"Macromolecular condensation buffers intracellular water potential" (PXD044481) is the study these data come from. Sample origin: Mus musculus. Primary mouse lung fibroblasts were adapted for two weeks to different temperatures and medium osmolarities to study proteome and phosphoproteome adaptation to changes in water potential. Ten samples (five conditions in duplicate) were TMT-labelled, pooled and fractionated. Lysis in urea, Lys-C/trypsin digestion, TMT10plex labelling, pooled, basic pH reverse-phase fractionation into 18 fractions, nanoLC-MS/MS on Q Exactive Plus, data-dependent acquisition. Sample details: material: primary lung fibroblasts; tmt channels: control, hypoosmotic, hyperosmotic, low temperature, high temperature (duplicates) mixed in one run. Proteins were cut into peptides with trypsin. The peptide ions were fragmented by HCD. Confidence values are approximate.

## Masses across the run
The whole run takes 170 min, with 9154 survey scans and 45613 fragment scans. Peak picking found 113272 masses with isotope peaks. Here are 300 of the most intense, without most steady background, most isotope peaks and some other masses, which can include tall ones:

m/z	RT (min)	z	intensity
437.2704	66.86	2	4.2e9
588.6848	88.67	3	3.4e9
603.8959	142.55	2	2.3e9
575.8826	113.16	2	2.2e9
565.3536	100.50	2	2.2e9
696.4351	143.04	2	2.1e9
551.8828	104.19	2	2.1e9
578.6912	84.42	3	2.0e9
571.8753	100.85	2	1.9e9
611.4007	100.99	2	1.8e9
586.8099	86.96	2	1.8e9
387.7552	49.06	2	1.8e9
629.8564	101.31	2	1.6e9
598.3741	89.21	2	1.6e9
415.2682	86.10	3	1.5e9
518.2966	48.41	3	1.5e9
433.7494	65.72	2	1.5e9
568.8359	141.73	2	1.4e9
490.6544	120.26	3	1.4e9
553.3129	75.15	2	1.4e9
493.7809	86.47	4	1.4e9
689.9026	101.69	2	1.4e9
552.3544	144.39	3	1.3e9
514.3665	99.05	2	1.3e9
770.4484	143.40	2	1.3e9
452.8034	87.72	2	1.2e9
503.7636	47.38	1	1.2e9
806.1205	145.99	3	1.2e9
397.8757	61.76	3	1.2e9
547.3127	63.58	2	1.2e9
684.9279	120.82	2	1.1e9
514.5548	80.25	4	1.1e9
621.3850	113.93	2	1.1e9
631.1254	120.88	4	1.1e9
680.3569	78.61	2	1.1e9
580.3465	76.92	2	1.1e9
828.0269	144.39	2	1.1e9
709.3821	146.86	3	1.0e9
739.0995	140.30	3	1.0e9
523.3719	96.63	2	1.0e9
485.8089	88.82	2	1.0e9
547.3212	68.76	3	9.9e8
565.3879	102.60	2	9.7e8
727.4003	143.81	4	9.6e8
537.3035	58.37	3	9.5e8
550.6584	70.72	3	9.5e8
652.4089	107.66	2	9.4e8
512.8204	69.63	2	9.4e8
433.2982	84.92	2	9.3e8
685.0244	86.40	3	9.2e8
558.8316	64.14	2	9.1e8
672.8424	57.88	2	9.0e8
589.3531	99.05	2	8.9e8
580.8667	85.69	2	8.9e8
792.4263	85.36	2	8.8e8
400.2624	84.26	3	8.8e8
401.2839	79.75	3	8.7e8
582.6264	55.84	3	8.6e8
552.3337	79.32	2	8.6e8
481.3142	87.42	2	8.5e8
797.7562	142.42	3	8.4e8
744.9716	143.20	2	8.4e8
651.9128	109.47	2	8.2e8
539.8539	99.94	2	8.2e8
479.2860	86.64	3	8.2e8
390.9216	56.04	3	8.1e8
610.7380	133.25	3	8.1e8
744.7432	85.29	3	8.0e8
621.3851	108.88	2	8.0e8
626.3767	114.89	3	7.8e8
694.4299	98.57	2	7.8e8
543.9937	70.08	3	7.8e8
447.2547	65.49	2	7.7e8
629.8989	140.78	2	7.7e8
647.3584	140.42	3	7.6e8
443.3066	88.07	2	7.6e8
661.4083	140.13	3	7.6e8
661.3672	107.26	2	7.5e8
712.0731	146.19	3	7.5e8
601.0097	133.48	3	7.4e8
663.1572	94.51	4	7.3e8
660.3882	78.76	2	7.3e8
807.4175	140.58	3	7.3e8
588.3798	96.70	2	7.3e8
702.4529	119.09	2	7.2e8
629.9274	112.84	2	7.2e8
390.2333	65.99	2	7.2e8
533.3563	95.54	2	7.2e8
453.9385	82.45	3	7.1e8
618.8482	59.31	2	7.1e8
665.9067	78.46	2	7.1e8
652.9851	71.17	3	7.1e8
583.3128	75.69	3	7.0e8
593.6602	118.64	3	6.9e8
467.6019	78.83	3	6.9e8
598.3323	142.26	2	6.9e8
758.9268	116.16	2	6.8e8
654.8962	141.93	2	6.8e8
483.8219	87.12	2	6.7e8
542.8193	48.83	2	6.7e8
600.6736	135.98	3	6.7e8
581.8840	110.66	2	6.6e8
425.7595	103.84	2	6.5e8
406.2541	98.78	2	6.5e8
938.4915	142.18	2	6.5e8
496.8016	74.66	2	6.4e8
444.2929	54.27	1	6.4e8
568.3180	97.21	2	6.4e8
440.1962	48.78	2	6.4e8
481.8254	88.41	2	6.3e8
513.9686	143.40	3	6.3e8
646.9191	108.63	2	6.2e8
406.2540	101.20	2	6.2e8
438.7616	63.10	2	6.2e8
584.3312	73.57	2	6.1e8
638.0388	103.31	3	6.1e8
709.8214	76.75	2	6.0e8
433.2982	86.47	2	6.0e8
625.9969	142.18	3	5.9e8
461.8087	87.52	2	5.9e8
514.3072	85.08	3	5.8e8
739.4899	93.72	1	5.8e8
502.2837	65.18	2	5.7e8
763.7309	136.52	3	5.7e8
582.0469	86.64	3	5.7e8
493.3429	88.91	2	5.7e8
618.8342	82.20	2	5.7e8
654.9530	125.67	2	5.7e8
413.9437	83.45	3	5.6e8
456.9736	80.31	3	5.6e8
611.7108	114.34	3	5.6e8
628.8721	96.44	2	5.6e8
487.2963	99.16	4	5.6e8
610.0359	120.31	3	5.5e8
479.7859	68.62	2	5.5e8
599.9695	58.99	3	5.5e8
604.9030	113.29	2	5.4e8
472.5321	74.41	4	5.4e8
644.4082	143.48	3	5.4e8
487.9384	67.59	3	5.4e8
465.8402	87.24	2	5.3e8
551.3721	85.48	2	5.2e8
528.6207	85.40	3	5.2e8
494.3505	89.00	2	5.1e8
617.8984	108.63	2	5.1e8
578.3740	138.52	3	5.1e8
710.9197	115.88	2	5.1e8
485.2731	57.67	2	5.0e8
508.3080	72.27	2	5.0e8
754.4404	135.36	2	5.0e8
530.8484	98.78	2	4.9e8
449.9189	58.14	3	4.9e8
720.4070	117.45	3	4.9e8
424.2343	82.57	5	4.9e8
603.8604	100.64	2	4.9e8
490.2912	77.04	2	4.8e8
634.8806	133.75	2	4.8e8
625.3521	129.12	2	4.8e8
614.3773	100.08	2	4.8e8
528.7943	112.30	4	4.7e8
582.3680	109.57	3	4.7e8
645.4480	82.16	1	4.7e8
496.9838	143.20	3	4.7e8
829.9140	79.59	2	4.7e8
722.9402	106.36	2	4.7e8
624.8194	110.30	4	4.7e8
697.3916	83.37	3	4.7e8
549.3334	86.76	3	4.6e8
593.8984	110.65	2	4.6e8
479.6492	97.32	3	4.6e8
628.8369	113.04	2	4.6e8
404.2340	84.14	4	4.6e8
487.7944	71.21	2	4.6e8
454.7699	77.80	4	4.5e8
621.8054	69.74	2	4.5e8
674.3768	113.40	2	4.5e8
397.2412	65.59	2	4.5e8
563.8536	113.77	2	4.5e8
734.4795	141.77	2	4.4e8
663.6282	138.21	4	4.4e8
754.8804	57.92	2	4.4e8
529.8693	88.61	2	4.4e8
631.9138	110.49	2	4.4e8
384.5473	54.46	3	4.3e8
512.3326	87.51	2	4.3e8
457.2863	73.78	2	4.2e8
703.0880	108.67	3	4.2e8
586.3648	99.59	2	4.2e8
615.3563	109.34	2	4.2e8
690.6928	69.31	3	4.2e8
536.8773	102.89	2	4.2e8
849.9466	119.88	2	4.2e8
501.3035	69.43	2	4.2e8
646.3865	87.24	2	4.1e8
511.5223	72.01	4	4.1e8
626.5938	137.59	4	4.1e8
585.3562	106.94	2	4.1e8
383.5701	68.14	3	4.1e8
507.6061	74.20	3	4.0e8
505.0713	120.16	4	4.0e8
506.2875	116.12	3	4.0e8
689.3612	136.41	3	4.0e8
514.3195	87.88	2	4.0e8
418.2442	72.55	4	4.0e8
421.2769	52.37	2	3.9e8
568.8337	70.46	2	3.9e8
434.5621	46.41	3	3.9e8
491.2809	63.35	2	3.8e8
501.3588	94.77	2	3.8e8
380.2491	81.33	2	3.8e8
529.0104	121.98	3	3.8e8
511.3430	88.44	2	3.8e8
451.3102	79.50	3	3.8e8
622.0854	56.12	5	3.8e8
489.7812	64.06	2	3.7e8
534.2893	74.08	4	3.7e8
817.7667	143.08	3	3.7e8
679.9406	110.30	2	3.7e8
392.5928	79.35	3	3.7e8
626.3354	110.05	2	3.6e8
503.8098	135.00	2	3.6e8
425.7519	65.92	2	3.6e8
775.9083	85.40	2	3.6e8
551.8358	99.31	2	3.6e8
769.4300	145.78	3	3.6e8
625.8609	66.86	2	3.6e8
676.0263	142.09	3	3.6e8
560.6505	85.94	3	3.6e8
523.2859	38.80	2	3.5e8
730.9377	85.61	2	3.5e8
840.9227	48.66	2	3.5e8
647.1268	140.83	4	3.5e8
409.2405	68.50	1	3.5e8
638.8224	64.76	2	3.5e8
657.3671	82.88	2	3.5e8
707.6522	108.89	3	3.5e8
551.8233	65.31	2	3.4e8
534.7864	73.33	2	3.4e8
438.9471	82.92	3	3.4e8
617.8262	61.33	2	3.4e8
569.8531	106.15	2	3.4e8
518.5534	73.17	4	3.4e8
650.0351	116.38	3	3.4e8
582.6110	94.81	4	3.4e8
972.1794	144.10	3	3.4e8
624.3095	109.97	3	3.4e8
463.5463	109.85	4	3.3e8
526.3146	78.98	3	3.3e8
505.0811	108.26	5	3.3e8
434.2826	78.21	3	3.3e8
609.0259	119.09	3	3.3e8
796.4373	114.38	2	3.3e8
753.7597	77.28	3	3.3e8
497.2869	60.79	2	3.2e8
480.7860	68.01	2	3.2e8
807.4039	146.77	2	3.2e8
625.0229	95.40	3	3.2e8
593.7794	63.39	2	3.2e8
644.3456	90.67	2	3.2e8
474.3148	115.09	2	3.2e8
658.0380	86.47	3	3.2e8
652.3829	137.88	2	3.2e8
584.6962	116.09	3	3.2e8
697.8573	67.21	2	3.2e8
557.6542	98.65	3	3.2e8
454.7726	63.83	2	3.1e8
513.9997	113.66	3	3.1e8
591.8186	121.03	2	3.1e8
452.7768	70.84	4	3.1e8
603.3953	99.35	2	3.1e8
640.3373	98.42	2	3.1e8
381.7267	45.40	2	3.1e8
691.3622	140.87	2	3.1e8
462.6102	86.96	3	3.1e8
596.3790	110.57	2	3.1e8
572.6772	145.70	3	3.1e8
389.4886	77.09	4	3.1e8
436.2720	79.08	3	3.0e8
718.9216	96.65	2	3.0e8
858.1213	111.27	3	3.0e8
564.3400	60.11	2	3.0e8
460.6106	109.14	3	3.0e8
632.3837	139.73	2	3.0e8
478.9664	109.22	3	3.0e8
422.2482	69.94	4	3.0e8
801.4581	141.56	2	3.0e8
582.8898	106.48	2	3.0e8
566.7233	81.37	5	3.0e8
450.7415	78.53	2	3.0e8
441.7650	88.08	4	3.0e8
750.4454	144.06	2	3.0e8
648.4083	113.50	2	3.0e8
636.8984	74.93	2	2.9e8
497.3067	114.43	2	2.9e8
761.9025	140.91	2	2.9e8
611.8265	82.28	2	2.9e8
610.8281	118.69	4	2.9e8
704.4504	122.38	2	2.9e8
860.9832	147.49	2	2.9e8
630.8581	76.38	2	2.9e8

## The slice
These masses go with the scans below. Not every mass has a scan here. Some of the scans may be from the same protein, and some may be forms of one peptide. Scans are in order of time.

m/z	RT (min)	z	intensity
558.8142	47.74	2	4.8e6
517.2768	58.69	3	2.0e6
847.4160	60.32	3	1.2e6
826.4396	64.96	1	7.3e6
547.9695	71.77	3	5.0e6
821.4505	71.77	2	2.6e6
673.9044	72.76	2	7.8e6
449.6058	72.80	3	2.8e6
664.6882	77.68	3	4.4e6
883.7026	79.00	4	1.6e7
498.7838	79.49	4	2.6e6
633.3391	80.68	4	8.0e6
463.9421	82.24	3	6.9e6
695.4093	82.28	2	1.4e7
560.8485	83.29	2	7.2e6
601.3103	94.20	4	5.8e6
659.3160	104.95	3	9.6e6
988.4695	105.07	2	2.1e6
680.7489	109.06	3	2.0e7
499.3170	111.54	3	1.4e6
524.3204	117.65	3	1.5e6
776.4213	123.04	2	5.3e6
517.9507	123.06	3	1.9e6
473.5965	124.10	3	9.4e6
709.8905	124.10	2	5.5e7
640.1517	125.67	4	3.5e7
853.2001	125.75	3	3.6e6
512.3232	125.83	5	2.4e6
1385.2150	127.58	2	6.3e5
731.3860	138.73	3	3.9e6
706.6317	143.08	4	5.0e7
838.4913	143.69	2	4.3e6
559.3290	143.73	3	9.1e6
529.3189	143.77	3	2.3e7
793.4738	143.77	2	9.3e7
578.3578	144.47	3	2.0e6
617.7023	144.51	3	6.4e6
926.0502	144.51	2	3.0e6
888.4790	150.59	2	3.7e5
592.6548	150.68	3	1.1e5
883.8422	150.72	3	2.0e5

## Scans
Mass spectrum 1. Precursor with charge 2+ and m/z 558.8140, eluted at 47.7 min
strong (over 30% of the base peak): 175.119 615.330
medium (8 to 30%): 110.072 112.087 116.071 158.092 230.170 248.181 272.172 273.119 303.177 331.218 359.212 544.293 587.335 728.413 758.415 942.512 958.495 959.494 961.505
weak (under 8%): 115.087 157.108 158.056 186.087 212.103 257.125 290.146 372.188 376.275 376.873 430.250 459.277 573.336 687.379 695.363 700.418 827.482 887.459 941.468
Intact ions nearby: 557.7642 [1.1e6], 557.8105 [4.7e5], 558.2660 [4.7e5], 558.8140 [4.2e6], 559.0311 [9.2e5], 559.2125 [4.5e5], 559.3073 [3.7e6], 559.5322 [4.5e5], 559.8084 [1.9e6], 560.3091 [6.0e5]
Peak assignments:
175.119 y1 +R
290.146 y2 +D
573.336 y5 +AIV
687.379 y6 +N
758.415 y7 +A
359.212 b1 +[TMT6plex]-E
430.250 b2 +A
544.293 b3 +N
615.330 b4 +A
728.413 b5 +I
827.482 b6 +V
942.512 b7 +D
157.108 y1-H2O
158.092 y1-NH3
273.119 y2-NH3
372.188 y3-NH3
331.218 a1
587.335 a4
700.418 a5
186.087 internal AN
257.125 internal ANA
112.087 immonium R-NH3
230.170 whole tag
Proposed sequence: [TMT6plex]-EANAIVDR
Match probability: 99%
Runners-up: none
Source protein: Nesprin-2 (Syne2, Q6ZWQ0)

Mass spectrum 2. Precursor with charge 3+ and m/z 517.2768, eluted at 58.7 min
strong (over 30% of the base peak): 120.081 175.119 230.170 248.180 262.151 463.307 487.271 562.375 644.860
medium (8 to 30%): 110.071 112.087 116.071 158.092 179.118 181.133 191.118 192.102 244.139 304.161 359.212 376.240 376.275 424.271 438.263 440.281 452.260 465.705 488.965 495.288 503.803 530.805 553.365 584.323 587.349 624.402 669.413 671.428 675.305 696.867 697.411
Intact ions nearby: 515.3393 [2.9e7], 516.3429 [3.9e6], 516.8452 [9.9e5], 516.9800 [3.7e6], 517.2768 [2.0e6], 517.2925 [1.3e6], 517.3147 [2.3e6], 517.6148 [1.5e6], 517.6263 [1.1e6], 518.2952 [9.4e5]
Peak assignments:
175.119 y1 +R
304.161 y2 +E
675.305 y5 +NQE
438.263 b6²⁺
495.288 b7²⁺ +N
158.092 y1-NH3
440.281 b2-NH3
553.365 b3-NH3
624.402 b4-NH3
112.087 immonium R-NH3
120.081 immonium F
230.170 whole tag
Proposed sequence: [TMT6plex]-RALASFNQEER
Match probability: 90%
Runners-up: none
Source protein: NKAP-like protein (Nkapl, Q5SZT7) (or a close relative)

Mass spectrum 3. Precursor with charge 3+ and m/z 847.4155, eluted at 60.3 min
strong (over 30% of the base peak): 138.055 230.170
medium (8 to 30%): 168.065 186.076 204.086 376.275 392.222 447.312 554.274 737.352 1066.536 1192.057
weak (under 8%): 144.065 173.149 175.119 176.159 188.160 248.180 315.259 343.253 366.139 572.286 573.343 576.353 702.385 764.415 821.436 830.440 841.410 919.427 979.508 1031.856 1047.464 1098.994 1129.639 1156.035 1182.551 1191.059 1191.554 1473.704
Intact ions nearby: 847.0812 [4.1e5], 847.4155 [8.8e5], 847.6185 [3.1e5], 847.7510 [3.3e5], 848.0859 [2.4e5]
Peak assignments:
376.275 y1 +K[TMT6plex]
447.312 y2 +A
576.353 y3 +E
764.415 y5 +GM
821.436 y6 +G
979.508 y8 +GT
1066.536 y9 +S
919.427 y15²⁺
1098.994 y18²⁺ +TEE
343.253 b1 +[TMT6plex]-I
573.343 b3 +TE
702.385 b4 +E
830.440 b5 +Q
1473.704 b10
737.352 b10²⁺
315.259 a1
841.410 p-NH3³⁺
230.170 whole tag
Proposed sequence: [TMT6plex]-ITEEQREENDSGTGGMEAK[TMT6plex] selected as M+1
Match probability: 99%
Runners-up: none
Source protein: Nesprin-2 (Syne2, Q6ZWQ0)

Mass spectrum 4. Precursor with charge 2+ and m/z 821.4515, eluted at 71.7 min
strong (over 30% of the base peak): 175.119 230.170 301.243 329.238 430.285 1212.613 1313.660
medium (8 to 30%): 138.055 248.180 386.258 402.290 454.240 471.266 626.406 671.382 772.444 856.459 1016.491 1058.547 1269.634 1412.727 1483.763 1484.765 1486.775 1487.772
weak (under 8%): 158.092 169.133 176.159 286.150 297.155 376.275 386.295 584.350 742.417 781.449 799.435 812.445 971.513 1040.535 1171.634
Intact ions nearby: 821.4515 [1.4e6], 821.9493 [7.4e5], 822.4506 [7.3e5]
Peak assignments:
175.119 y1 +R
471.266 y4 +PAQ
584.350 y5 +L
671.382 y6 +S
742.417 y7 +A
856.459 y8 +N
1016.491 y9 +C[Carbamidomethyl]
1212.613 y11 +PV
1313.660 y12 +T
329.238 b1 +[TMT6plex]-V
430.285 b2 +T
626.406 b4 +PV
971.513 b7 +C[Carbamidomethyl]NA
1058.547 b8 +S
1171.634 b9 +L
158.092 y1-NH3
286.150 y2-NH3
454.240 y4-NH3
1040.535 b8-H2O
301.243 a1
402.290 a2
812.445 p-H2O²⁺
297.155 internal PAQ
230.170 whole tag
Proposed sequence: [TMT6plex]-VTPVC[Carbamidomethyl]NASLPAQR
Match probability: 99%
Runners-up: none
Source protein: C-type mannose receptor 2 (Mrc2, Q64449)

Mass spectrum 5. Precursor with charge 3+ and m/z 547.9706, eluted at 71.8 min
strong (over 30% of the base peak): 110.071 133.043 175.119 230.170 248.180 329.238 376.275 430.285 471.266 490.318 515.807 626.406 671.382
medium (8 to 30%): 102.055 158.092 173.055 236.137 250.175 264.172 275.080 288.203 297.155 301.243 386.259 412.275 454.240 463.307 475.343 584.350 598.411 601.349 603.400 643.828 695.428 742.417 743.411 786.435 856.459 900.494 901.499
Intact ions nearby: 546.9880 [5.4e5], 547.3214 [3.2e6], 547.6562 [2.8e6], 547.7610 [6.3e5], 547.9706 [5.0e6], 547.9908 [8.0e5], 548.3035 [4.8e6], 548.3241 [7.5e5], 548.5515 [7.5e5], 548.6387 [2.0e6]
Same neutral mass as scan 4, in a different charge state and at about the same time. Shared peaks include scan 4's b2, b4, y1, y4, y5, y6, y7 and y8.
Peak assignments:
175.119 y1 +R
471.266 y4 +PAQ
236.137 y4²⁺
584.350 y5 +L
671.382 y6 +S
742.417 y7 +A
856.459 y8 +N
329.238 b1 +[TMT6plex]-V
430.285 b2 +T
626.406 b4 +PV
786.435 b5 +C[Carbamidomethyl]
158.092 y1-NH3
454.240 y4-NH3
412.275 b2-H2O
301.243 a1
598.411 a4
275.080 internal C[Carbamidomethyl]N
297.155 internal PAQ
133.043 immonium C(cam)
230.170 whole tag
Proposed sequence: [TMT6plex]-VTPVC[Carbamidomethyl]NASLPAQR
Match probability: 99%
Runners-up: none
Source protein: C-type mannose receptor 2 (Mrc2, Q64449)

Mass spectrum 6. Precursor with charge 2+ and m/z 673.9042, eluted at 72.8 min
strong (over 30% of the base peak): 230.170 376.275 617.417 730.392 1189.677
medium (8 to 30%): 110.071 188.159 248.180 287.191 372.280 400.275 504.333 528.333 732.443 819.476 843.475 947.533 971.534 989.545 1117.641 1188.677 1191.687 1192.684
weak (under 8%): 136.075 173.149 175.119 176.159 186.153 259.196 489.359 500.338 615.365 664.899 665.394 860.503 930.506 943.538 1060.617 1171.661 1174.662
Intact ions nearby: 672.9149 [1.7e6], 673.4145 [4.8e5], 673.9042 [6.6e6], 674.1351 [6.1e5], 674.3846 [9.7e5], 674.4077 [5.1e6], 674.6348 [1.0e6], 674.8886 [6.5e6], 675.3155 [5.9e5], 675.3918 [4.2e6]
Peak assignments:
376.275 y1 +K[TMT6plex]
504.333 y2 +Q
617.417 y3 +L
732.443 y4 +D
819.476 y5 +S
947.533 y6 +Q
1060.617 y7 +L
287.191 b1 +[TMT6plex]-G
400.275 b2 +L
528.333 b3 +Q
615.365 b4 +S
730.392 b5 +D
843.475 b6 +L
971.534 b7 +Q
930.506 y6-NH3
259.196 a1
372.280 a2
500.338 a3
943.538 a7
664.899 p-H2O²⁺
665.394 p-NH3²⁺
230.170 whole tag
Proposed sequence: [TMT6plex]-GLQSDLQK[TMT6plex]
Match probability: 99%
Runners-up: none
Source protein: Nesprin-2 (Syne2, Q6ZWQ0)

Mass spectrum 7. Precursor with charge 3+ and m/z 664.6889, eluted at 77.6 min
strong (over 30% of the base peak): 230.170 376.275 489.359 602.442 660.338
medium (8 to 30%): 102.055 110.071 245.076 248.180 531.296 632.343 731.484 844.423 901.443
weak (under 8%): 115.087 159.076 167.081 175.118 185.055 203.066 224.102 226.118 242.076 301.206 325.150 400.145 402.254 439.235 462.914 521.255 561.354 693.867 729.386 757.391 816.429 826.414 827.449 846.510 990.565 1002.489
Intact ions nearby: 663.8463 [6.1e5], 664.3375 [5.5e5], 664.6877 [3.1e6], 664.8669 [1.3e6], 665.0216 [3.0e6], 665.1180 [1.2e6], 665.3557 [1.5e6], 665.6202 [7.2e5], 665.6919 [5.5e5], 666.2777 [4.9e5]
Peak assignments:
376.275 y1 +K[TMT6plex]
489.359 y2 +I
602.442 y3 +L
731.484 y4 +E
846.510 y5 +D
990.565 y7 +GS
301.206 b1 +[TMT6plex]-A
402.254 b2 +T
531.296 b3 +E
660.338 b4 +E
757.391 b5 +P
844.423 b6 +S
901.443 b7 +G
1002.489 b8 +T
826.414 b6-H2O
632.343 a4
816.429 a6
159.076 internal GT
185.055 internal SD-H2O
203.066 internal SD
245.076 internal DE
102.055 immonium E
230.170 whole tag
Proposed sequence: [TMT6plex]-ATEEPSGTGSDELIK[TMT6plex]
Match probability: 99%
Runners-up: none
Source protein: Caveolae-associated protein 1 (Cavin1, O54724)

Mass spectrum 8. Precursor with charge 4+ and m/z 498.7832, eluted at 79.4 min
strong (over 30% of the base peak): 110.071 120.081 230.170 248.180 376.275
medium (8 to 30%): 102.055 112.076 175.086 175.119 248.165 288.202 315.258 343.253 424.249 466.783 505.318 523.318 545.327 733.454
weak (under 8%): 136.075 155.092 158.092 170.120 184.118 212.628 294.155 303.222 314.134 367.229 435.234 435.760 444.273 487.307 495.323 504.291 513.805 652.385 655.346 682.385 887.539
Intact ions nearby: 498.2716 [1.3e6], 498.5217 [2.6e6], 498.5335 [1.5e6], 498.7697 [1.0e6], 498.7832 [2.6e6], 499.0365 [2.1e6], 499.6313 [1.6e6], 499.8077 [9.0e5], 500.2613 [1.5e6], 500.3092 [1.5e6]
Peak assignments:
376.275 y1 +K[TMT6plex]
435.760 y5²⁺
367.229 b1 +[TMT6plex]-H
184.118 b1²⁺
424.249 b2 +G
212.628 b2²⁺
504.291 b7²⁺
102.055 immonium E
110.071 immonium H
230.170 whole tag
Proposed sequence: [TMT6plex]-HGEVILENIHPM[Oxidation]K[TMT6plex] selected as M+1
Match probability: 60%
Runners-up: none
Source protein: Nesprin-2 (Syne2, Q6ZWQ0), if the peptide is right

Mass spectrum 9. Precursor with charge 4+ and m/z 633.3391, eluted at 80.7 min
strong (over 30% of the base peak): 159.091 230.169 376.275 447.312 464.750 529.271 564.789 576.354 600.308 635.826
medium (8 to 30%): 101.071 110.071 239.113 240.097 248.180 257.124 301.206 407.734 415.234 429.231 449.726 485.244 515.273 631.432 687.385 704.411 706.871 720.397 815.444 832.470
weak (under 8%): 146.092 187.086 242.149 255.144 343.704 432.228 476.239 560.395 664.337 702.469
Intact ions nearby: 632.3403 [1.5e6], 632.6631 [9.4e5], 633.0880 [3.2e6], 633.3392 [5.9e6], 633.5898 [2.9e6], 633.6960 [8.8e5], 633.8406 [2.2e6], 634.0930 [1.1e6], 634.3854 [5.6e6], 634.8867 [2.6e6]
Peak assignments:
376.275 y1 +K[TMT6plex]
447.312 y2 +A
576.354 y3 +E
704.411 y4 +Q
832.470 y5 +Q
301.206 b1 +[TMT6plex]-A
720.397 b5
429.231 b6²⁺ +H
464.750 b7²⁺ +A
529.271 b8²⁺ +E
564.789 b9²⁺ +A
600.308 b10²⁺ +A
635.826 b11²⁺ +A
687.385 y4-NH3
343.704 y4-H2O²⁺
815.444 y5-NH3
407.734 y5-H2O²⁺
242.149 internal LQ
257.124 internal QQ
101.071 immonium Q
110.071 immonium H
159.091 immonium W
230.169 whole tag
Proposed sequence: [TMT6plex]-APHNAHAEAAAWLQQQEAK[TMT6plex] selected as M+1
Match probability: 99%
Runners-up: none
Source protein: Nesprin-2 (Syne2, Q6ZWQ0)

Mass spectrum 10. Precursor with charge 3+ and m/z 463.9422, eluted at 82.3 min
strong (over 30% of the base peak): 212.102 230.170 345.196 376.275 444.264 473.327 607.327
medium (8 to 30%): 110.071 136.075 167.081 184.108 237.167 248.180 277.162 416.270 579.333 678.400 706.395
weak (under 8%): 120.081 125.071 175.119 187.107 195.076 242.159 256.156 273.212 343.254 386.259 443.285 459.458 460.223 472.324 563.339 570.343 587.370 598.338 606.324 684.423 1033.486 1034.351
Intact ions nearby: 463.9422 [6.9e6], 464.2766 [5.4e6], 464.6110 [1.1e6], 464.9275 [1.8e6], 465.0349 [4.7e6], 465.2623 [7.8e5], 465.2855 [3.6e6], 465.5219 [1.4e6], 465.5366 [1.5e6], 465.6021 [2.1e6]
Peak assignments:
376.275 y1 +K[TMT6plex]
473.327 y2 +P
237.167 y2²⁺
587.370 y3 +N
684.423 y4 +P
345.196 b1 +[TMT6plex]-D
444.264 b2 +V
607.327 b3 +Y
706.395 b4 +V
570.343 y3-NH3
416.270 a2
579.333 a3
678.400 a4
184.108 internal PN-CO
212.102 internal PN
136.075 immonium Y
230.170 whole tag
Proposed sequence: [TMT6plex]-DVYVPNPK[TMT6plex]
Match probability: 99%
Runners-up: none
Source protein: Large ribosomal subunit protein bL27m (Mrpl27, Q99N92)

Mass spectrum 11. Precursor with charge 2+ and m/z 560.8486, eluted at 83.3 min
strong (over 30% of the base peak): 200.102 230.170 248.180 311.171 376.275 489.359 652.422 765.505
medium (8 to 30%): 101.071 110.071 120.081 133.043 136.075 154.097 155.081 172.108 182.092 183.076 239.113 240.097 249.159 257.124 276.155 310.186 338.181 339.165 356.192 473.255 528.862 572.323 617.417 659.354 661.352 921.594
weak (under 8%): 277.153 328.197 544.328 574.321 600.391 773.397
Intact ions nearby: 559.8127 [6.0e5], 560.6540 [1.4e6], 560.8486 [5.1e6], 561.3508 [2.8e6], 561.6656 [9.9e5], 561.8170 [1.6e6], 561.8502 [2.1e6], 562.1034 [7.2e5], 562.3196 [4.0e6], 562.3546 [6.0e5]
Peak assignments:
376.275 y1 +K[TMT6plex]
489.359 y2 +L
652.422 y3 +Y
765.505 y4 +I
921.594 y6 +GV
200.102 b2 +QA
257.124 b3 +G
356.192 b4 +V
182.092 b2-H2O
183.076 b2-NH3
239.113 b3-H2O
240.097 b3-NH3
338.181 b4-H2O
339.165 b4-NH3
101.071 a1
172.108 a2
328.197 a4
249.159 internal IY-CO
277.153 internal IY
136.075 immonium Y
230.170 whole tag
Proposed sequence: QAGVIYLK[TMT6plex]
Match probability: 99%
Runners-up: none
Source protein: Importin-7 (Ipo7, Q9EPL8)

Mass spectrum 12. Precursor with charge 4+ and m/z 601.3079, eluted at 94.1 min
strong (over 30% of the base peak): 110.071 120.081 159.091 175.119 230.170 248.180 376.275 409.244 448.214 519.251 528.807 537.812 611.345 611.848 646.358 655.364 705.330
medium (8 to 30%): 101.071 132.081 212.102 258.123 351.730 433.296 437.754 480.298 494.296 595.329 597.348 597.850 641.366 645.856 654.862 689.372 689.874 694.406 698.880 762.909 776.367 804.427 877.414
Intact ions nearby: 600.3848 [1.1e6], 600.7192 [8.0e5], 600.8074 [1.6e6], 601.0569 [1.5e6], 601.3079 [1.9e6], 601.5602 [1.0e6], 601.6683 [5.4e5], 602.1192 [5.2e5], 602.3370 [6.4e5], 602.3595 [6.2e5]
Peak assignments:
175.119 y1 +R
448.214 y4 +GSE
519.251 y5 +A
705.330 y6 +W
776.367 y7 +A
877.414 y8 +T
351.730 b2²⁺ +[TMT6plex]-K[TMT6plex]D
409.244 b3²⁺ +D
437.754 b4²⁺ +G
494.296 b5²⁺ +I
537.812 b6²⁺ +S
611.345 b7²⁺ +F
654.862 b8²⁺ +S
528.807 b6-H2O²⁺
645.856 b8-H2O²⁺
689.372 b9-H2O²⁺
258.123 internal AW
101.071 immonium Q
120.081 immonium F
159.091 immonium W
230.170 whole tag
611.848 b7²⁺ M+1
646.358 b8-H2O²⁺ M+1
655.364 b8²⁺ M+1
689.874 b9-H2O²⁺ M+1
Proposed sequence: [TMT6plex]-K[TMT6plex]DDGISFSSQTAWAGSER selected as M+2
Match probability: 70%
Runners-up: [TMT6plex]-K[TMT6plex]DDGISFSSQ[Deamidated]TAWAGSER selected as M+1 25%
The extra dalton could be deamidation or an isotope peak.
Source protein: Eukaryotic translation initiation factor 2 subunit 2 (Eif2s2, Q99L45)

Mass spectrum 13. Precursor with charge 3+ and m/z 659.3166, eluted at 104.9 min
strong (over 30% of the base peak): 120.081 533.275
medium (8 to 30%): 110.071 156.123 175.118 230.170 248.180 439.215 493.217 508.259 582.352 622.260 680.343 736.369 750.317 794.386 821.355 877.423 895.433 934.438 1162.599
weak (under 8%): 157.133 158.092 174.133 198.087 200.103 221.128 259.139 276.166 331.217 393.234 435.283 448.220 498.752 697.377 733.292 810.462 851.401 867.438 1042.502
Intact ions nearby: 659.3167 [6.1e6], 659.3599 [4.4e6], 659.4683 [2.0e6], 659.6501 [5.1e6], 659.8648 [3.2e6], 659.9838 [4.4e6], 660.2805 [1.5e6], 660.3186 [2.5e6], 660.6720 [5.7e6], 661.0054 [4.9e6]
Peak assignments:
175.118 y1 +R
276.166 y2 +T
493.217 y4 +GC[Carbamidomethyl]
622.260 y5 +E
750.317 y6 +Q
821.355 y7 +A
934.438 y8 +L
331.217 b1 +[TMT6plex]-T
533.275 b3 +SD
680.343 b4 +F
794.386 b5 +N
895.433 b6 +T
1042.502 b7 +F
158.092 y1-NH3
259.139 y2-NH3
733.292 y6-NH3
877.423 b6-H2O
867.438 a6
200.103 internal AQ
120.081 immonium F
230.170 whole tag
Proposed sequence: [TMT6plex]-TSDFNTFLAQEGC[Carbamidomethyl]TR
Match probability: 99%
Runners-up: none
Source protein: Cysteine and histidine-rich domain-containing protein 1 (Chordc1, Q9D1P4)

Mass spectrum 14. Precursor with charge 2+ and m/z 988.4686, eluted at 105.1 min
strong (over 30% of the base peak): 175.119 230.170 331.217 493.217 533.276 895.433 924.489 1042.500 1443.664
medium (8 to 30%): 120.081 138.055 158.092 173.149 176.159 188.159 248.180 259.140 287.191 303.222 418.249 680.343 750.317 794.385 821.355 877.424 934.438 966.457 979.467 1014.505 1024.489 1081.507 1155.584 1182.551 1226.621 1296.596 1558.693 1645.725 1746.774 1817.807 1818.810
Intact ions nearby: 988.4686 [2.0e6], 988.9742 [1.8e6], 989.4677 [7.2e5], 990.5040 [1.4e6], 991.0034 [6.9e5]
Same neutral mass as scan 13, in a different charge state and at about the same time. The peaks in common include that scan's b5, b6, b7, y1, y4, y6, y7 and y8.
Peak assignments:
175.119 y1 +R
493.217 y4 +GC[Carbamidomethyl]T
750.317 y6 +QE
821.355 y7 +A
934.438 y8 +L
1081.507 y9 +F
1182.551 y10 +T
1296.596 y11 +N
1443.664 y12 +F
1558.693 y13 +D
1645.725 y14 +S
331.217 b1 +[TMT6plex]-T
418.249 b2 +S
533.276 b3 +D
680.343 b4 +F
794.385 b5 +N
895.433 b6 +T
1042.500 b7 +F
1155.584 b8 +L
1226.621 b9 +A
158.092 y1-NH3
259.140 y2-NH3
877.424 b6-H2O
1024.489 b7-H2O
303.222 a1
1014.505 a7
979.467 p-H2O²⁺
120.081 immonium F
230.170 whole tag
Proposed sequence: [TMT6plex]-TSDFNTFLAQEGC[Carbamidomethyl]TR
Match probability: 99%
Runners-up: none
Source protein: Cysteine and histidine-rich domain-containing protein 1 (Chordc1, Q9D1P4)

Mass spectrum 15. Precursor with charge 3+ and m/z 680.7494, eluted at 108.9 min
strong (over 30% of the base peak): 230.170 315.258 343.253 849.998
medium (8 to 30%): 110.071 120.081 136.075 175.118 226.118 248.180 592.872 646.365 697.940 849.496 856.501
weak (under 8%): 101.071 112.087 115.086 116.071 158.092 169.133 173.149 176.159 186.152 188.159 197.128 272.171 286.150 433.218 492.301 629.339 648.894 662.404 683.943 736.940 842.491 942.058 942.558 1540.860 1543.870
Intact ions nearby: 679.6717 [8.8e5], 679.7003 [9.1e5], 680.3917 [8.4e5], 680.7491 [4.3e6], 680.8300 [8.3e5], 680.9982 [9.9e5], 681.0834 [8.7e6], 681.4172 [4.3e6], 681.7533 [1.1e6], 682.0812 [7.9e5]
Peak assignments:
175.118 y1 +R
646.365 y5
856.501 y7 +PL
736.940 y11²⁺
849.496 y13²⁺ +PQ
343.253 b1 +[TMT6plex]-L
592.872 b7²⁺
697.940 b9²⁺ +PL
158.092 y1-NH3
286.150 y2-NH3
433.218 y3-NH3
629.339 y5-NH3
315.258 a1
169.133 internal PV-CO
197.128 internal PV
226.118 internal PQ
842.491 internal PQTGTK[TMT6plex]
101.071 immonium Q
112.087 immonium R-NH3
120.081 immonium F
230.170 whole tag
849.998 y13²⁺ M+1
Proposed sequence: [TMT6plex]-LPQTGTK[TMT6plex]PLPVFQR
Match probability: 90%
Runners-up: none
Source protein: Nesprin-2 (Syne2, Q6ZWQ0)

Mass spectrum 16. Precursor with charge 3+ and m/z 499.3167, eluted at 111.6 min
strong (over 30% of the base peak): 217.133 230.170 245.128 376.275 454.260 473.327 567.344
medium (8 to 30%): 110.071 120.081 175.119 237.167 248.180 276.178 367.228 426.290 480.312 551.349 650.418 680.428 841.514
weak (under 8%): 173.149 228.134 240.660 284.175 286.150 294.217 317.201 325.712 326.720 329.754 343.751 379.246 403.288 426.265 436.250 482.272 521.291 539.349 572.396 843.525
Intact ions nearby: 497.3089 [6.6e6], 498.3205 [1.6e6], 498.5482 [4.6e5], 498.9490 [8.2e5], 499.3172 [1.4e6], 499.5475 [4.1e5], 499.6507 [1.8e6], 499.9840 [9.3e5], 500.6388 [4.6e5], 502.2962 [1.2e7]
Peak assignments:
376.275 y1 +K[TMT6plex]
473.327 y2 +P
237.167 y2²⁺
572.396 y3 +V
317.201 b1 +[TMT6plex]-S
454.260 b2 +H
567.344 b3 +L
284.175 b3²⁺
680.428 b4 +I
436.250 b2-H2O
426.265 a2
539.349 a3
217.133 internal PF-CO
245.128 internal PF
110.071 immonium H
120.081 immonium F
230.170 whole tag
Proposed sequence: [TMT6plex]-SHLIPFVPK[TMT6plex]
Match probability: 99%
Runners-up: none
Source protein: HHIP-like protein 1 (Hhipl1, Q14DK5)

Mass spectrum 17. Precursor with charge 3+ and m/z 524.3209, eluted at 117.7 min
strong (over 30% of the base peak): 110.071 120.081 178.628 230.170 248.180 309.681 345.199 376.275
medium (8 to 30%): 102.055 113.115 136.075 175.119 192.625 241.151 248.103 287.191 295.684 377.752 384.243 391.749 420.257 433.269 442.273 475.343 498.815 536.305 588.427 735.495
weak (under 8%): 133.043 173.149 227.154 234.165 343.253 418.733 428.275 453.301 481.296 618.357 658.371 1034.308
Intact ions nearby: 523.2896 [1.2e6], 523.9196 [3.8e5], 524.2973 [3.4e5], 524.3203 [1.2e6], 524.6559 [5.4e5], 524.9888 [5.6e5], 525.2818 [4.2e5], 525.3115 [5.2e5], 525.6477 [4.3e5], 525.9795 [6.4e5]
Peak assignments:
376.275 y1 +K[TMT6plex]
475.343 y2 +V
588.427 y3 +L
735.495 y4 +F
287.191 b1 +[TMT6plex]-G
384.243 b2 +P
481.296 b3 +P
618.357 b4 +H
309.681 b4²⁺
345.199 b5²⁺ +A
418.733 b6²⁺ +F
433.269 y5-NH3²⁺
453.301 a3
110.071 immonium H
120.081 immonium F
230.170 whole tag
Proposed sequence: [TMT6plex]-GPPHAFFLVK[TMT6plex]
Match probability: 99%
Runners-up: none
Source protein: Transcriptional enhancer factor TEF-4 (Tead2, P48301)

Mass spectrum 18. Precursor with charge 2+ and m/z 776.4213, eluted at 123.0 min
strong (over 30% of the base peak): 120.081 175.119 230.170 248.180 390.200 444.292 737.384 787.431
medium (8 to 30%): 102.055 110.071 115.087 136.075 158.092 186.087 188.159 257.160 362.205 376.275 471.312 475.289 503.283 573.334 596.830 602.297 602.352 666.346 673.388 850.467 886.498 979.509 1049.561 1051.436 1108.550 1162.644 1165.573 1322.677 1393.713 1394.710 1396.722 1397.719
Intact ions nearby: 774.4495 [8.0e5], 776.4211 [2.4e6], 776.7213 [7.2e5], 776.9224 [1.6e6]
Peak assignments:
175.119 y1 +R
444.292 y4 +GIV
573.334 y5 +E
886.498 y8 +ALE
1049.561 y9 +Y
1162.644 y10 +L
390.200 b1 +[TMT6plex]-C[Carbamidomethyl]
503.283 b2 +L
666.346 b3 +Y
737.384 b4 +A
850.467 b5 +L
979.509 b6 +E
1108.550 b7 +E
1165.573 b8 +G
158.092 y1-NH3
257.160 y2-NH3
362.205 a1
475.289 a2
102.055 immonium E
136.075 immonium Y
230.170 whole tag
Proposed sequence: [TMT6plex]-C[Carbamidomethyl]LYALEEGIVR
Match probability: 99%
Runners-up: none
Source protein: Large ribosomal subunit protein bL27m (Mrpl27, Q99N92)

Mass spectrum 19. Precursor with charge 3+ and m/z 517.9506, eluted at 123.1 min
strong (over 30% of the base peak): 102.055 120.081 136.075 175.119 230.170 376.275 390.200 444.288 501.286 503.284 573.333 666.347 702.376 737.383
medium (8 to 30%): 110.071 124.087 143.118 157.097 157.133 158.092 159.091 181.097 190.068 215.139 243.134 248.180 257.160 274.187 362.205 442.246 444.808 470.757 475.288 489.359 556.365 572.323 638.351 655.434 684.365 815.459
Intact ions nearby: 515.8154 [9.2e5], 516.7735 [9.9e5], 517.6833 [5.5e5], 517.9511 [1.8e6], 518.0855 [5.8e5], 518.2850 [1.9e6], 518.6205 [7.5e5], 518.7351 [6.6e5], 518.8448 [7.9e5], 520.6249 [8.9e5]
The same neutral mass as scan 18, in a different charge state and at about the same time. Shared peaks include that scan's b1, b2, b3, b4, y1, y4 and y5.
Peak assignments:
175.119 y1 +R
274.187 y2 +V
444.288 y4 +GI
573.333 y5 +E
702.376 y6 +E
815.459 y7 +L
390.200 b1 +[TMT6plex]-C[Carbamidomethyl]
503.284 b2 +L
666.347 b3 +Y
737.383 b4 +A
158.092 y1-NH3
257.160 y2-NH3
684.365 y6-H2O
362.205 a1
475.288 a2
638.351 a3
215.139 internal LE-CO
243.134 internal LE
102.055 immonium E
136.075 immonium Y
230.170 whole tag
Proposed sequence: [TMT6plex]-C[Carbamidomethyl]LYALEEGIVR
Match probability: 99%
Runners-up: none
Source protein: Large ribosomal subunit protein bL27m (Mrpl27, Q99N92)

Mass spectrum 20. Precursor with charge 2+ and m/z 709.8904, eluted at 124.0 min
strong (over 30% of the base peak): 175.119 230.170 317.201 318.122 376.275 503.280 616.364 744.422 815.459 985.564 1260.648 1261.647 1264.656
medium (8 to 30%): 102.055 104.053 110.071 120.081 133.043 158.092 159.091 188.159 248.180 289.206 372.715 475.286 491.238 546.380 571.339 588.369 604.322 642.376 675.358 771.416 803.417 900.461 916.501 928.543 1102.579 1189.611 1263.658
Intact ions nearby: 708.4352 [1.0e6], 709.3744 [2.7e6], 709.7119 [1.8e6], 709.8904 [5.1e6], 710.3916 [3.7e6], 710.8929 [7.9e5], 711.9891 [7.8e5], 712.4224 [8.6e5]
Peak assignments:
175.119 y1 +R
491.238 y4 +GVC[Carbamidomethyl]
604.322 y5 +L
675.358 y6 +A
803.417 y7 +Q
916.501 y8 +I
1102.579 y9 +W
317.201 b1 +[TMT6plex]-S
503.280 b2 +W
616.364 b3 +I
744.422 b4 +Q
815.459 b5 +A
928.543 b6 +L
985.564 b7 +G
158.092 y1-NH3
318.122 y2-NH3
289.206 a1
475.286 a2
588.369 a3
133.043 immonium C(cam)
159.091 immonium W
230.170 whole tag
Proposed sequence: [TMT6plex]-SWIQALGVC[Carbamidomethyl]R
Match probability: 99%
Runners-up: none
Source protein: C-type mannose receptor 2 (Mrc2, Q64449)
Another precursor seems to contribute: [TMT6plex]-NVQAEEMVEFSSGLK[TMT6plex] (3+), giving y1 376.275, y3 546.380, b3 571.339, b4 642.376, b5 771.416, b6 900.461

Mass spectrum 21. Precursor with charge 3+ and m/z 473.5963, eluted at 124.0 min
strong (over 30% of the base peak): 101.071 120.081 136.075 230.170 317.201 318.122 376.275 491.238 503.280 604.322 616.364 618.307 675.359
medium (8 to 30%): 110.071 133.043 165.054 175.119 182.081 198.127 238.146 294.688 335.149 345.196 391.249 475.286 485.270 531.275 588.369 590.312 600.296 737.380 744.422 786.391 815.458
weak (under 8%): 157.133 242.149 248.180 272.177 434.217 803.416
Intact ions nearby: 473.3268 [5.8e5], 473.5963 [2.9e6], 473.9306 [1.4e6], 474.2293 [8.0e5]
Same neutral mass as scan 20, in a different charge state and at about the same time. Recurring here: scan 20's b3, b4, b5, y1, y4, y5, y6 and y7.
Peak assignments:
175.119 y1 +R
335.149 y2 +C[Carbamidomethyl]
434.217 y3 +V
491.238 y4 +G
604.322 y5 +L
675.359 y6 +A
803.416 y7 +Q
317.201 b1 +[TMT6plex]-S
503.280 b2 +W
616.364 b3 +I
744.422 b4 +Q
815.458 b5 +A
318.122 y2-NH3
786.391 y7-NH3
485.270 b2-H2O
475.286 a2
588.369 a3
242.149 internal IQ
101.071 immonium Q
133.043 immonium C(cam)
230.170 whole tag
Proposed sequence: [TMT6plex]-SWIQALGVC[Carbamidomethyl]R
Match probability: 99%
Runners-up: none
Source protein: C-type mannose receptor 2 (Mrc2, Q64449)

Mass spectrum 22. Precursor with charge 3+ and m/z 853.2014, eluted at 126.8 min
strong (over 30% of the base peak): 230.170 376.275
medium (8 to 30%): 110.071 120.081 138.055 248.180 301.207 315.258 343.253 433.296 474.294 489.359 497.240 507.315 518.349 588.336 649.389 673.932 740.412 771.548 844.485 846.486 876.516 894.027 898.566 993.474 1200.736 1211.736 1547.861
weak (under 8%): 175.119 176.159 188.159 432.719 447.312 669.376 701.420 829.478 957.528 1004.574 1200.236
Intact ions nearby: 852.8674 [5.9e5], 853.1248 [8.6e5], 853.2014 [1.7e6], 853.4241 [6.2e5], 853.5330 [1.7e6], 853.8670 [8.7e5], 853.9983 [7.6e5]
Peak assignments:
376.275 y1 +K[TMT6plex]
447.312 y2 +A
518.349 y3 +A
649.389 y4 +M
876.516 y6 +NI
673.932 y8²⁺ +K[TMT6plex]L
894.027 y12²⁺
301.207 b1 +[TMT6plex]-A
771.548 b3 +LK[TMT6plex]
1211.736 b7
898.566 b10²⁺ +K[TMT6plex]LN
230.170 whole tag
Proposed sequence: [TMT6plex]-ALK[TMT6plex]PEVDK[TMT6plex]LNIMAAK[TMT6plex]
Match probability: 99%
Runners-up: none
Source protein: Catenin alpha-1 (Ctnna1, P26231)

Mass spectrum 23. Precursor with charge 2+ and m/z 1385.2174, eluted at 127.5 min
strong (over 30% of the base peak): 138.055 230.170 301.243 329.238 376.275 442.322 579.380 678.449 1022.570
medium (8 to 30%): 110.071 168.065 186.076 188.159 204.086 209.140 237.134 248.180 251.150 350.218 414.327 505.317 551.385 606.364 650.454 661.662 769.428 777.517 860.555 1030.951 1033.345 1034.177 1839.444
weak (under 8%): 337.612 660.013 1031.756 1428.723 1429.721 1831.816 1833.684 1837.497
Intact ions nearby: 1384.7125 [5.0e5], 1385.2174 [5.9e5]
Peak assignments:
376.275 y1 +K[TMT6plex]
505.317 y2 +E
606.364 y3 +T
769.428 y4 +Y
1022.570 y7 +PGV
1428.723 y10 +NYE
329.238 b1 +[TMT6plex]-V
442.322 b2 +I
579.380 b3 +H
678.449 b4 +V
777.517 b5 +V
860.555 b6-H2O
301.243 a1
414.327 a2
551.385 a3
650.454 a4
209.140 internal HV-CO
237.134 internal HV
251.150 internal IH
350.218 internal IHV
110.071 immonium H
230.170 whole tag
1429.721 y10 M+1
Proposed sequence: [TMT6plex]-VIHVVTSEMDNYEPGVYTEK[TMT6plex] selected as M+1
Match probability: 99%
Runners-up: none
Source protein: Catenin alpha-1 (Ctnna1, P26231)

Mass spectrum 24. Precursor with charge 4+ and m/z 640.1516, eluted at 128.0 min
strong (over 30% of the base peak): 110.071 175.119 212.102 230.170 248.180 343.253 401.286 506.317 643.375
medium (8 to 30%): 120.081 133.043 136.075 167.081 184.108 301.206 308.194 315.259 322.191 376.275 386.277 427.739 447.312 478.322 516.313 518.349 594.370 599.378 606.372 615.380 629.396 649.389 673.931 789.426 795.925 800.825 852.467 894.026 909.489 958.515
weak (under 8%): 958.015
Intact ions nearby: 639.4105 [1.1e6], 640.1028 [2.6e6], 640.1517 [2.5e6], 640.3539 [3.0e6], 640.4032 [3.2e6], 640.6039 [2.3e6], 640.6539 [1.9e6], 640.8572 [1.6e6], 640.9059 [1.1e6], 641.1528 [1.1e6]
The same neutral mass as scan 22, in a different charge state. The peaks in common include that scan's b1, y1, y2, y3, y4, y8²⁺ and y12²⁺.
Peak assignments:
376.275 y1 +K[TMT6plex]
447.312 y2 +A
518.349 y3 +A
649.389 y4 +M
673.931 y8²⁺
894.026 y12²⁺
301.206 b1 +[TMT6plex]-A
386.277 b3²⁺ +LK[TMT6plex]
606.372 b7²⁺
599.378 b10³⁺ +K[TMT6plex]LN
230.170 whole tag
Proposed sequence: [TMT6plex]-ALK[TMT6plex]PEVDK[TMT6plex]LNIMAAK[TMT6plex]
Match probability: 99%
Runners-up: none
Source protein: Catenin alpha-1 (Ctnna1, P26231)

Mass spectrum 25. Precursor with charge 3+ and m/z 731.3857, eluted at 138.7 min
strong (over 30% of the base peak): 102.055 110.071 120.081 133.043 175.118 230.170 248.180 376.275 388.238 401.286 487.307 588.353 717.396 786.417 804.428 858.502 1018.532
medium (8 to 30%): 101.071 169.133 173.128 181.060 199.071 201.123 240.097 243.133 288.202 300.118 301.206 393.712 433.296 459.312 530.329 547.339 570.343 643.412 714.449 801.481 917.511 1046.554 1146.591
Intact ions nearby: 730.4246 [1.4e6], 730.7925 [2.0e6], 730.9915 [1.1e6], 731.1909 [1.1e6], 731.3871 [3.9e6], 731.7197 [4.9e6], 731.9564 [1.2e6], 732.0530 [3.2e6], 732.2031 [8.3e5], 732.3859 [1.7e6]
Peak assignments:
175.118 y1 +R
288.202 y2 +L
401.286 y3 +L
530.329 y4 +E
643.412 y5 +L
714.449 y6 +A
801.481 y7 +S
858.502 y8 +G
1018.532 y9 +C[Carbamidomethyl]
1146.591 y10 +Q
301.206 b1 +[TMT6plex]-A
388.238 b2 +S
487.307 b3 +V
588.353 b4 +T
717.396 b5 +E
804.428 b6 +S
917.511 b7 +L
1046.554 b8 +E
570.343 b4-H2O
786.417 b6-H2O
459.312 a3
173.128 internal VT-CO
201.123 internal VT
243.133 internal LE
101.071 immonium Q
102.055 immonium E
133.043 immonium C(cam)
230.170 whole tag
Proposed sequence: [TMT6plex]-ASVTESLEQC[Carbamidomethyl]GSALELLR
Match probability: 99%
Runners-up: none
Source protein: Nesprin-2 (Syne2, Q6ZWQ0)

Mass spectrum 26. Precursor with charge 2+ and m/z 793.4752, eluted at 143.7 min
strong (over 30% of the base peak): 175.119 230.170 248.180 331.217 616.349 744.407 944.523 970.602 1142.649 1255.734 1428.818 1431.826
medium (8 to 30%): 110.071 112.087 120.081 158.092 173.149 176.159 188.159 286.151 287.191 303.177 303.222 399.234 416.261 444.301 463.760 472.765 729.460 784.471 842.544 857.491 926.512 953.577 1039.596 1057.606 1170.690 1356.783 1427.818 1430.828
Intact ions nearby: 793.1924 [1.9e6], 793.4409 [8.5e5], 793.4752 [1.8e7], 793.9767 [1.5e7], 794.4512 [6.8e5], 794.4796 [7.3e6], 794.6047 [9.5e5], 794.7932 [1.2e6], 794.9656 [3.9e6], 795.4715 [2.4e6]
Peak assignments:
175.119 y1 +R
303.177 y3 +GA
416.261 y4 +L
729.460 y7 +SLL
842.544 y8 +L
970.602 y9 +Q
1142.649 y11 +GD
1255.734 y12 +L
331.217 b1 +[TMT6plex]-T
444.301 b2 +L
616.349 b4 +GD
744.407 b5 +Q
857.491 b6 +L
944.523 b7 +S
1057.606 b8 +L
1170.690 b9 +L
158.092 y1-NH3
286.151 y3-NH3
399.234 y4-NH3
953.577 y9-NH3
926.512 b7-H2O
1039.596 b8-H2O
303.222 a1
784.471 p-H2O²⁺
112.087 immonium R-NH3
230.170 whole tag
Proposed sequence: [TMT6plex]-TLGDQLSLLLGAR
Match probability: 99%
Runners-up: none
Source protein: C-type mannose receptor 2 (Mrc2, Q64449)

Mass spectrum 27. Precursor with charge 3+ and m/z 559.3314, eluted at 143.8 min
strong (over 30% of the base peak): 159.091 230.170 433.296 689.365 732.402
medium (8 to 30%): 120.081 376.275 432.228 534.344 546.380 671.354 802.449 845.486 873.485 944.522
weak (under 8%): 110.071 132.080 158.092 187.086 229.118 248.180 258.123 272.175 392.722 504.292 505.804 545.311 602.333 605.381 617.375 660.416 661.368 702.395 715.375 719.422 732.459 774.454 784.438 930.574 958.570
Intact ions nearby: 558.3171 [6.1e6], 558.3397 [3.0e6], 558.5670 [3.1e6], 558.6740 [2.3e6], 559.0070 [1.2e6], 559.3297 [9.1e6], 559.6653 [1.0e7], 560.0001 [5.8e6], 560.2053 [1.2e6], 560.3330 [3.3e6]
Peak assignments:
376.275 y1 +K[TMT6plex]
433.296 y2 +G
546.380 y3 +L
732.459 y4 +W
432.228 b2 +[TMT6plex]-SD
545.311 b3 +I
602.333 b4 +G
689.365 b5 +S
802.449 b6 +I
873.485 b7 +A
944.522 b8 +A
671.354 b5-H2O
784.438 b6-H2O
661.368 a5
774.454 a6
845.486 a7
229.118 internal DI
258.123 internal AW
159.091 immonium W
230.170 whole tag
Proposed sequence: [TMT6plex]-SDIGSIAAWLGK[TMT6plex]
Match probability: 99%
Runners-up: none
Source protein: Nesprin-2 (Syne2, Q6ZWQ0)

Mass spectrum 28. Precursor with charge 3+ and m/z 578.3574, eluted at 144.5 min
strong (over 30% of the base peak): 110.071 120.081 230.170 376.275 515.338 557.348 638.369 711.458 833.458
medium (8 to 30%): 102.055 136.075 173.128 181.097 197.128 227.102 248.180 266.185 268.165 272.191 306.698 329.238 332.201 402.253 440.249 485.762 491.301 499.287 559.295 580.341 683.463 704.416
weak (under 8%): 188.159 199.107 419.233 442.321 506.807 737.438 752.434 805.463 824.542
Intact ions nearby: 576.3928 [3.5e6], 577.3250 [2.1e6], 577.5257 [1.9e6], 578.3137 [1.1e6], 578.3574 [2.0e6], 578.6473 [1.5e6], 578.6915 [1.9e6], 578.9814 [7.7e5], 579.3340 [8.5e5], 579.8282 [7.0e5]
Peak assignments:
376.275 y1 +K[TMT6plex]
491.301 y2 +D
638.369 y3 +F
737.438 y4 +V
402.253 b2 +[TMT6plex]-AT
515.338 b3 +L
711.458 b5 +PV
824.542 b6 +I
683.463 a5
120.081 immonium F
230.170 whole tag
Proposed sequence: [TMT6plex]-ATLPVIATVFDK[TMT6plex]
Match probability: 99%
Runners-up: none
Source protein: Regulator of MON1-CCZ1 complex (Rmc1, Q8VC42)

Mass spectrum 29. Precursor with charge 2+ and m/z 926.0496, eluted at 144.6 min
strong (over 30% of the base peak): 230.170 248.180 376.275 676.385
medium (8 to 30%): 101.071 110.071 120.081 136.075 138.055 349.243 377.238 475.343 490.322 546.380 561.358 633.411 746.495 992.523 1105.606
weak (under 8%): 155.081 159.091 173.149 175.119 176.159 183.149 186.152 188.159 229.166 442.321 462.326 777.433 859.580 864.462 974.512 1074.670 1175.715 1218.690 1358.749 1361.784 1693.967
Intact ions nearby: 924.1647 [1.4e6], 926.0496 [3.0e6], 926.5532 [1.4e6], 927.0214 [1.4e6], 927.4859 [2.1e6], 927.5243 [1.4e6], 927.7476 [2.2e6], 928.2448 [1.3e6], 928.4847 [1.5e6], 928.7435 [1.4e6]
Peak assignments:
376.275 y1 +K[TMT6plex]
475.343 y2 +V
546.380 y3 +A
633.411 y4 +S
746.495 y5 +L
859.580 y6 +L
1074.670 y8 +SQ
1175.715 y9 +T
1361.784 y11 +AD
377.238 b1 +[TMT6plex]-F
490.322 b2 +L
561.358 b3 +A
676.385 b4 +D
777.433 b5 +T
864.462 b6 +S
992.523 b7 +Q
1105.606 b8 +L
1218.690 b9 +L
974.512 b7-H2O
1358.749 b11-H2O
349.243 a1
462.326 a2
101.071 immonium Q
120.081 immonium F
230.170 whole tag
Proposed sequence: [TMT6plex]-FLADTSQLLSAVK[TMT6plex]
Match probability: 99%
Runners-up: none
Source protein: Nesprin-2 (Syne2, Q6ZWQ0)

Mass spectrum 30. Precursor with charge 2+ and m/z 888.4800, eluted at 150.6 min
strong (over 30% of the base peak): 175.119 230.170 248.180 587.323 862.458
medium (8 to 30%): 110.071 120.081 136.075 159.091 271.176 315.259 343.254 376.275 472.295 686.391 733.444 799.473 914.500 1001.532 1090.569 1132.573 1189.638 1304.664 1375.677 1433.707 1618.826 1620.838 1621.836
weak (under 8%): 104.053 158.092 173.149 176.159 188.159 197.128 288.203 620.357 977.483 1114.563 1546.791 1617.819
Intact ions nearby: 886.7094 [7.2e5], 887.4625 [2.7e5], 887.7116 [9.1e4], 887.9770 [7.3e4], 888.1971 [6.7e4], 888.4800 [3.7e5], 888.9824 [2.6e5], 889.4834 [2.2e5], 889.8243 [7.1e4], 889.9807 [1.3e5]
Peak assignments:
175.119 y1 +R
288.203 y2 +L
862.458 y7
977.483 y8 +D
1090.569 y9 +L
1189.638 y10 +V
1304.664 y11 +D
1433.707 y12 +E
343.254 b1 +[TMT6plex]-L
472.295 b2 +E
587.323 b3 +D
686.391 b4 +V
799.473 b5 +L
914.500 b6 +D
1001.532 b7 +S
1132.573 b8 +M
1375.677 b10 +WG
158.092 y1-NH3
271.176 y2-NH3
1114.563 b8-H2O
315.259 a1
104.053 immonium M
159.091 immonium W
230.170 whole tag
Proposed sequence: [TMT6plex]-LEDVLDSMWGILR
Match probability: 99%
Runners-up: none
Source protein: Nesprin-2 (Syne2, Q6ZWQ0)

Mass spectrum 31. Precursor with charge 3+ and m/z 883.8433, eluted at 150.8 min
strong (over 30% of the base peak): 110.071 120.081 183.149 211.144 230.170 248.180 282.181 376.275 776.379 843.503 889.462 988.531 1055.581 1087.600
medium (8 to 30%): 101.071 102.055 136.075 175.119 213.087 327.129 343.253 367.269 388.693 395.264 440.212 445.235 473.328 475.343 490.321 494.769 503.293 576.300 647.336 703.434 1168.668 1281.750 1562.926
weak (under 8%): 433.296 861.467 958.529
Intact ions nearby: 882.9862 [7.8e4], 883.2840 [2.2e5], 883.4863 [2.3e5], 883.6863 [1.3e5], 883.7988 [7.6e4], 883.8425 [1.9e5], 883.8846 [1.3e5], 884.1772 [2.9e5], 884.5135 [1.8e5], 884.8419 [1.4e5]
Peak assignments:
175.119 y1 +R
503.293 y4 +SQI
843.503 y7 +NIL
958.529 y8 +D
1055.581 y9 +P
1168.668 y10 +L
1281.750 y11 +L
1562.926 y14 +PIA
576.300 b3 +[TMT6plex]-NTM
647.336 b4 +A
776.379 b5 +E
889.462 b6 +L
988.531 b7 +V
1087.600 b8 +V
861.467 a6
183.149 internal PI-CO
211.144 internal PI
213.087 internal PD
282.181 internal PIA
327.129 internal PDN
395.264 internal PIAL
440.212 internal LPDN
101.071 immonium Q
102.055 immonium E
230.170 whole tag
Proposed sequence: [TMT6plex]-NTMAELVVPIALLPDNILSQIR
Match probability: 99%
Runners-up: none
Source protein: Nesprin-2 (Syne2, Q6ZWQ0)

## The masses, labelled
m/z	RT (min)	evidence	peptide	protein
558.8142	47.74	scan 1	[TMT6plex]-EANAIVDR	Syne2
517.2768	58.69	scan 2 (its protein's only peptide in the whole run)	[TMT6plex]-RALASFNQEER	Nkapl (or a close relative) (rests on one peptide)
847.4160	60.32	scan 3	[TMT6plex]-ITEEQREENDSGTGGMEAK[TMT6plex] selected as M+1	Syne2
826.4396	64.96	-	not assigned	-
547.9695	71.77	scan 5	[TMT6plex]-VTPVC[Carbamidomethyl]NASLPAQR	Mrc2
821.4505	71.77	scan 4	[TMT6plex]-VTPVC[Carbamidomethyl]NASLPAQR	Mrc2
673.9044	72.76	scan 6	[TMT6plex]-GLQSDLQK[TMT6plex]	Syne2
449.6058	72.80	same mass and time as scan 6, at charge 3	[TMT6plex]-GLQSDLQK[TMT6plex]	Syne2
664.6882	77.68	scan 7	[TMT6plex]-ATEEPSGTGSDELIK[TMT6plex]	Cavin1
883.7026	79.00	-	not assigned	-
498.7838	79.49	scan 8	[TMT6plex]-HGEVILENIHPM[Oxidation]K[TMT6plex] selected as M+1 (uncertain)	Syne2, if the peptide is right
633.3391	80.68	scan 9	[TMT6plex]-APHNAHAEAAAWLQQQEAK[TMT6plex] selected as M+1	Syne2
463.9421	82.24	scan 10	[TMT6plex]-DVYVPNPK[TMT6plex]	Mrpl27
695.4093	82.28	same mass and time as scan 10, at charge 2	[TMT6plex]-DVYVPNPK[TMT6plex]	Mrpl27
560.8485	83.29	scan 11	QAGVIYLK[TMT6plex]	Ipo7
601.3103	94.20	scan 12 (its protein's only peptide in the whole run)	[TMT6plex]-K[TMT6plex]DDGISFSSQTAWAGSER selected as M+2 (uncertain)	Eif2s2 (rests on one peptide)
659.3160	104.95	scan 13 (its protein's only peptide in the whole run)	[TMT6plex]-TSDFNTFLAQEGC[Carbamidomethyl]TR	Chordc1 (rests on one peptide)
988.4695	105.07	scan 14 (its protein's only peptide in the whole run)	[TMT6plex]-TSDFNTFLAQEGC[Carbamidomethyl]TR	Chordc1 (rests on one peptide)
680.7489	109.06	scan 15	[TMT6plex]-LPQTGTK[TMT6plex]PLPVFQR	Syne2
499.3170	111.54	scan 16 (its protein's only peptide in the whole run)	[TMT6plex]-SHLIPFVPK[TMT6plex]	Hhipl1 (rests on one peptide)
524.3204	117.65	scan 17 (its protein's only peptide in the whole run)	[TMT6plex]-GPPHAFFLVK[TMT6plex]	Tead2 (rests on one peptide)
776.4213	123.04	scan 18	[TMT6plex]-C[Carbamidomethyl]LYALEEGIVR	Mrpl27
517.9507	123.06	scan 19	[TMT6plex]-C[Carbamidomethyl]LYALEEGIVR	Mrpl27
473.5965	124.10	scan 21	[TMT6plex]-SWIQALGVC[Carbamidomethyl]R	Mrc2
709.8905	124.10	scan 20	[TMT6plex]-SWIQALGVC[Carbamidomethyl]R	Mrc2
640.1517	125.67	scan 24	[TMT6plex]-ALK[TMT6plex]PEVDK[TMT6plex]LNIMAAK[TMT6plex]	Ctnna1
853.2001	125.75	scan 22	[TMT6plex]-ALK[TMT6plex]PEVDK[TMT6plex]LNIMAAK[TMT6plex]	Ctnna1
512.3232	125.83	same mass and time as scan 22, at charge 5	[TMT6plex]-ALK[TMT6plex]PEVDK[TMT6plex]LNIMAAK[TMT6plex]	Ctnna1
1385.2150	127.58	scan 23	[TMT6plex]-VIHVVTSEMDNYEPGVYTEK[TMT6plex] selected as M+1	Ctnna1
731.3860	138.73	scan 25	[TMT6plex]-ASVTESLEQC[Carbamidomethyl]GSALELLR	Syne2
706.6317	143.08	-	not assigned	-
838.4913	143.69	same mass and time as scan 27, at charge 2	[TMT6plex]-SDIGSIAAWLGK[TMT6plex]	Syne2
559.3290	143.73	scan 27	[TMT6plex]-SDIGSIAAWLGK[TMT6plex]	Syne2
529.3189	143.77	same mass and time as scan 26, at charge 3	[TMT6plex]-TLGDQLSLLLGAR	Mrc2
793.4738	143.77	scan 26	[TMT6plex]-TLGDQLSLLLGAR	Mrc2
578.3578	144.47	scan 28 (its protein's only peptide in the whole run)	[TMT6plex]-ATLPVIATVFDK[TMT6plex]	Rmc1 (rests on one peptide)
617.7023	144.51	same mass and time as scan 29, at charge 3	[TMT6plex]-FLADTSQLLSAVK[TMT6plex]	Syne2
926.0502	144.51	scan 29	[TMT6plex]-FLADTSQLLSAVK[TMT6plex]	Syne2
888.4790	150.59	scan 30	[TMT6plex]-LEDVLDSMWGILR	Syne2
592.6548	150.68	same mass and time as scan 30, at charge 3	[TMT6plex]-LEDVLDSMWGILR	Syne2
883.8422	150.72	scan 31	[TMT6plex]-NTMAELVVPIALLPDNILSQIR	Syne2

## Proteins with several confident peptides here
- Scans 1, 3, 6, 9, 15, 25, 27, 29, 30 and 31: 10 peptides of Nesprin-2 (Syne2, Q6ZWQ0). These scans cover residues 1511-1528, 1609-1616, 2735-2756, 3202-3220, 3946-3959, 4699-4711, 5375-5393, 5420-5427, 5702-5714 and 6543-6554 of its 6874 residues. Scan 8 may belong here too.
- Scans 4, 5, 20, 21 and 26: 3 peptides of C-type mannose receptor 2 (Mrc2, Q64449). These scans cover residues 63-75, 124-136 and 695-704 of its 1479 residues.
- Scans 10, 18 and 19: 2 peptides of Large ribosomal subunit protein bL27m (Mrpl27, Q99N92). These scans cover residues 88-98 and 102-109 of its 148 residues.
- Scans 22, 23 and 24: 2 peptides of Catenin alpha-1 (Ctnna1, P26231). These scans cover residues 179-193 and 552-571 of its 906 residues.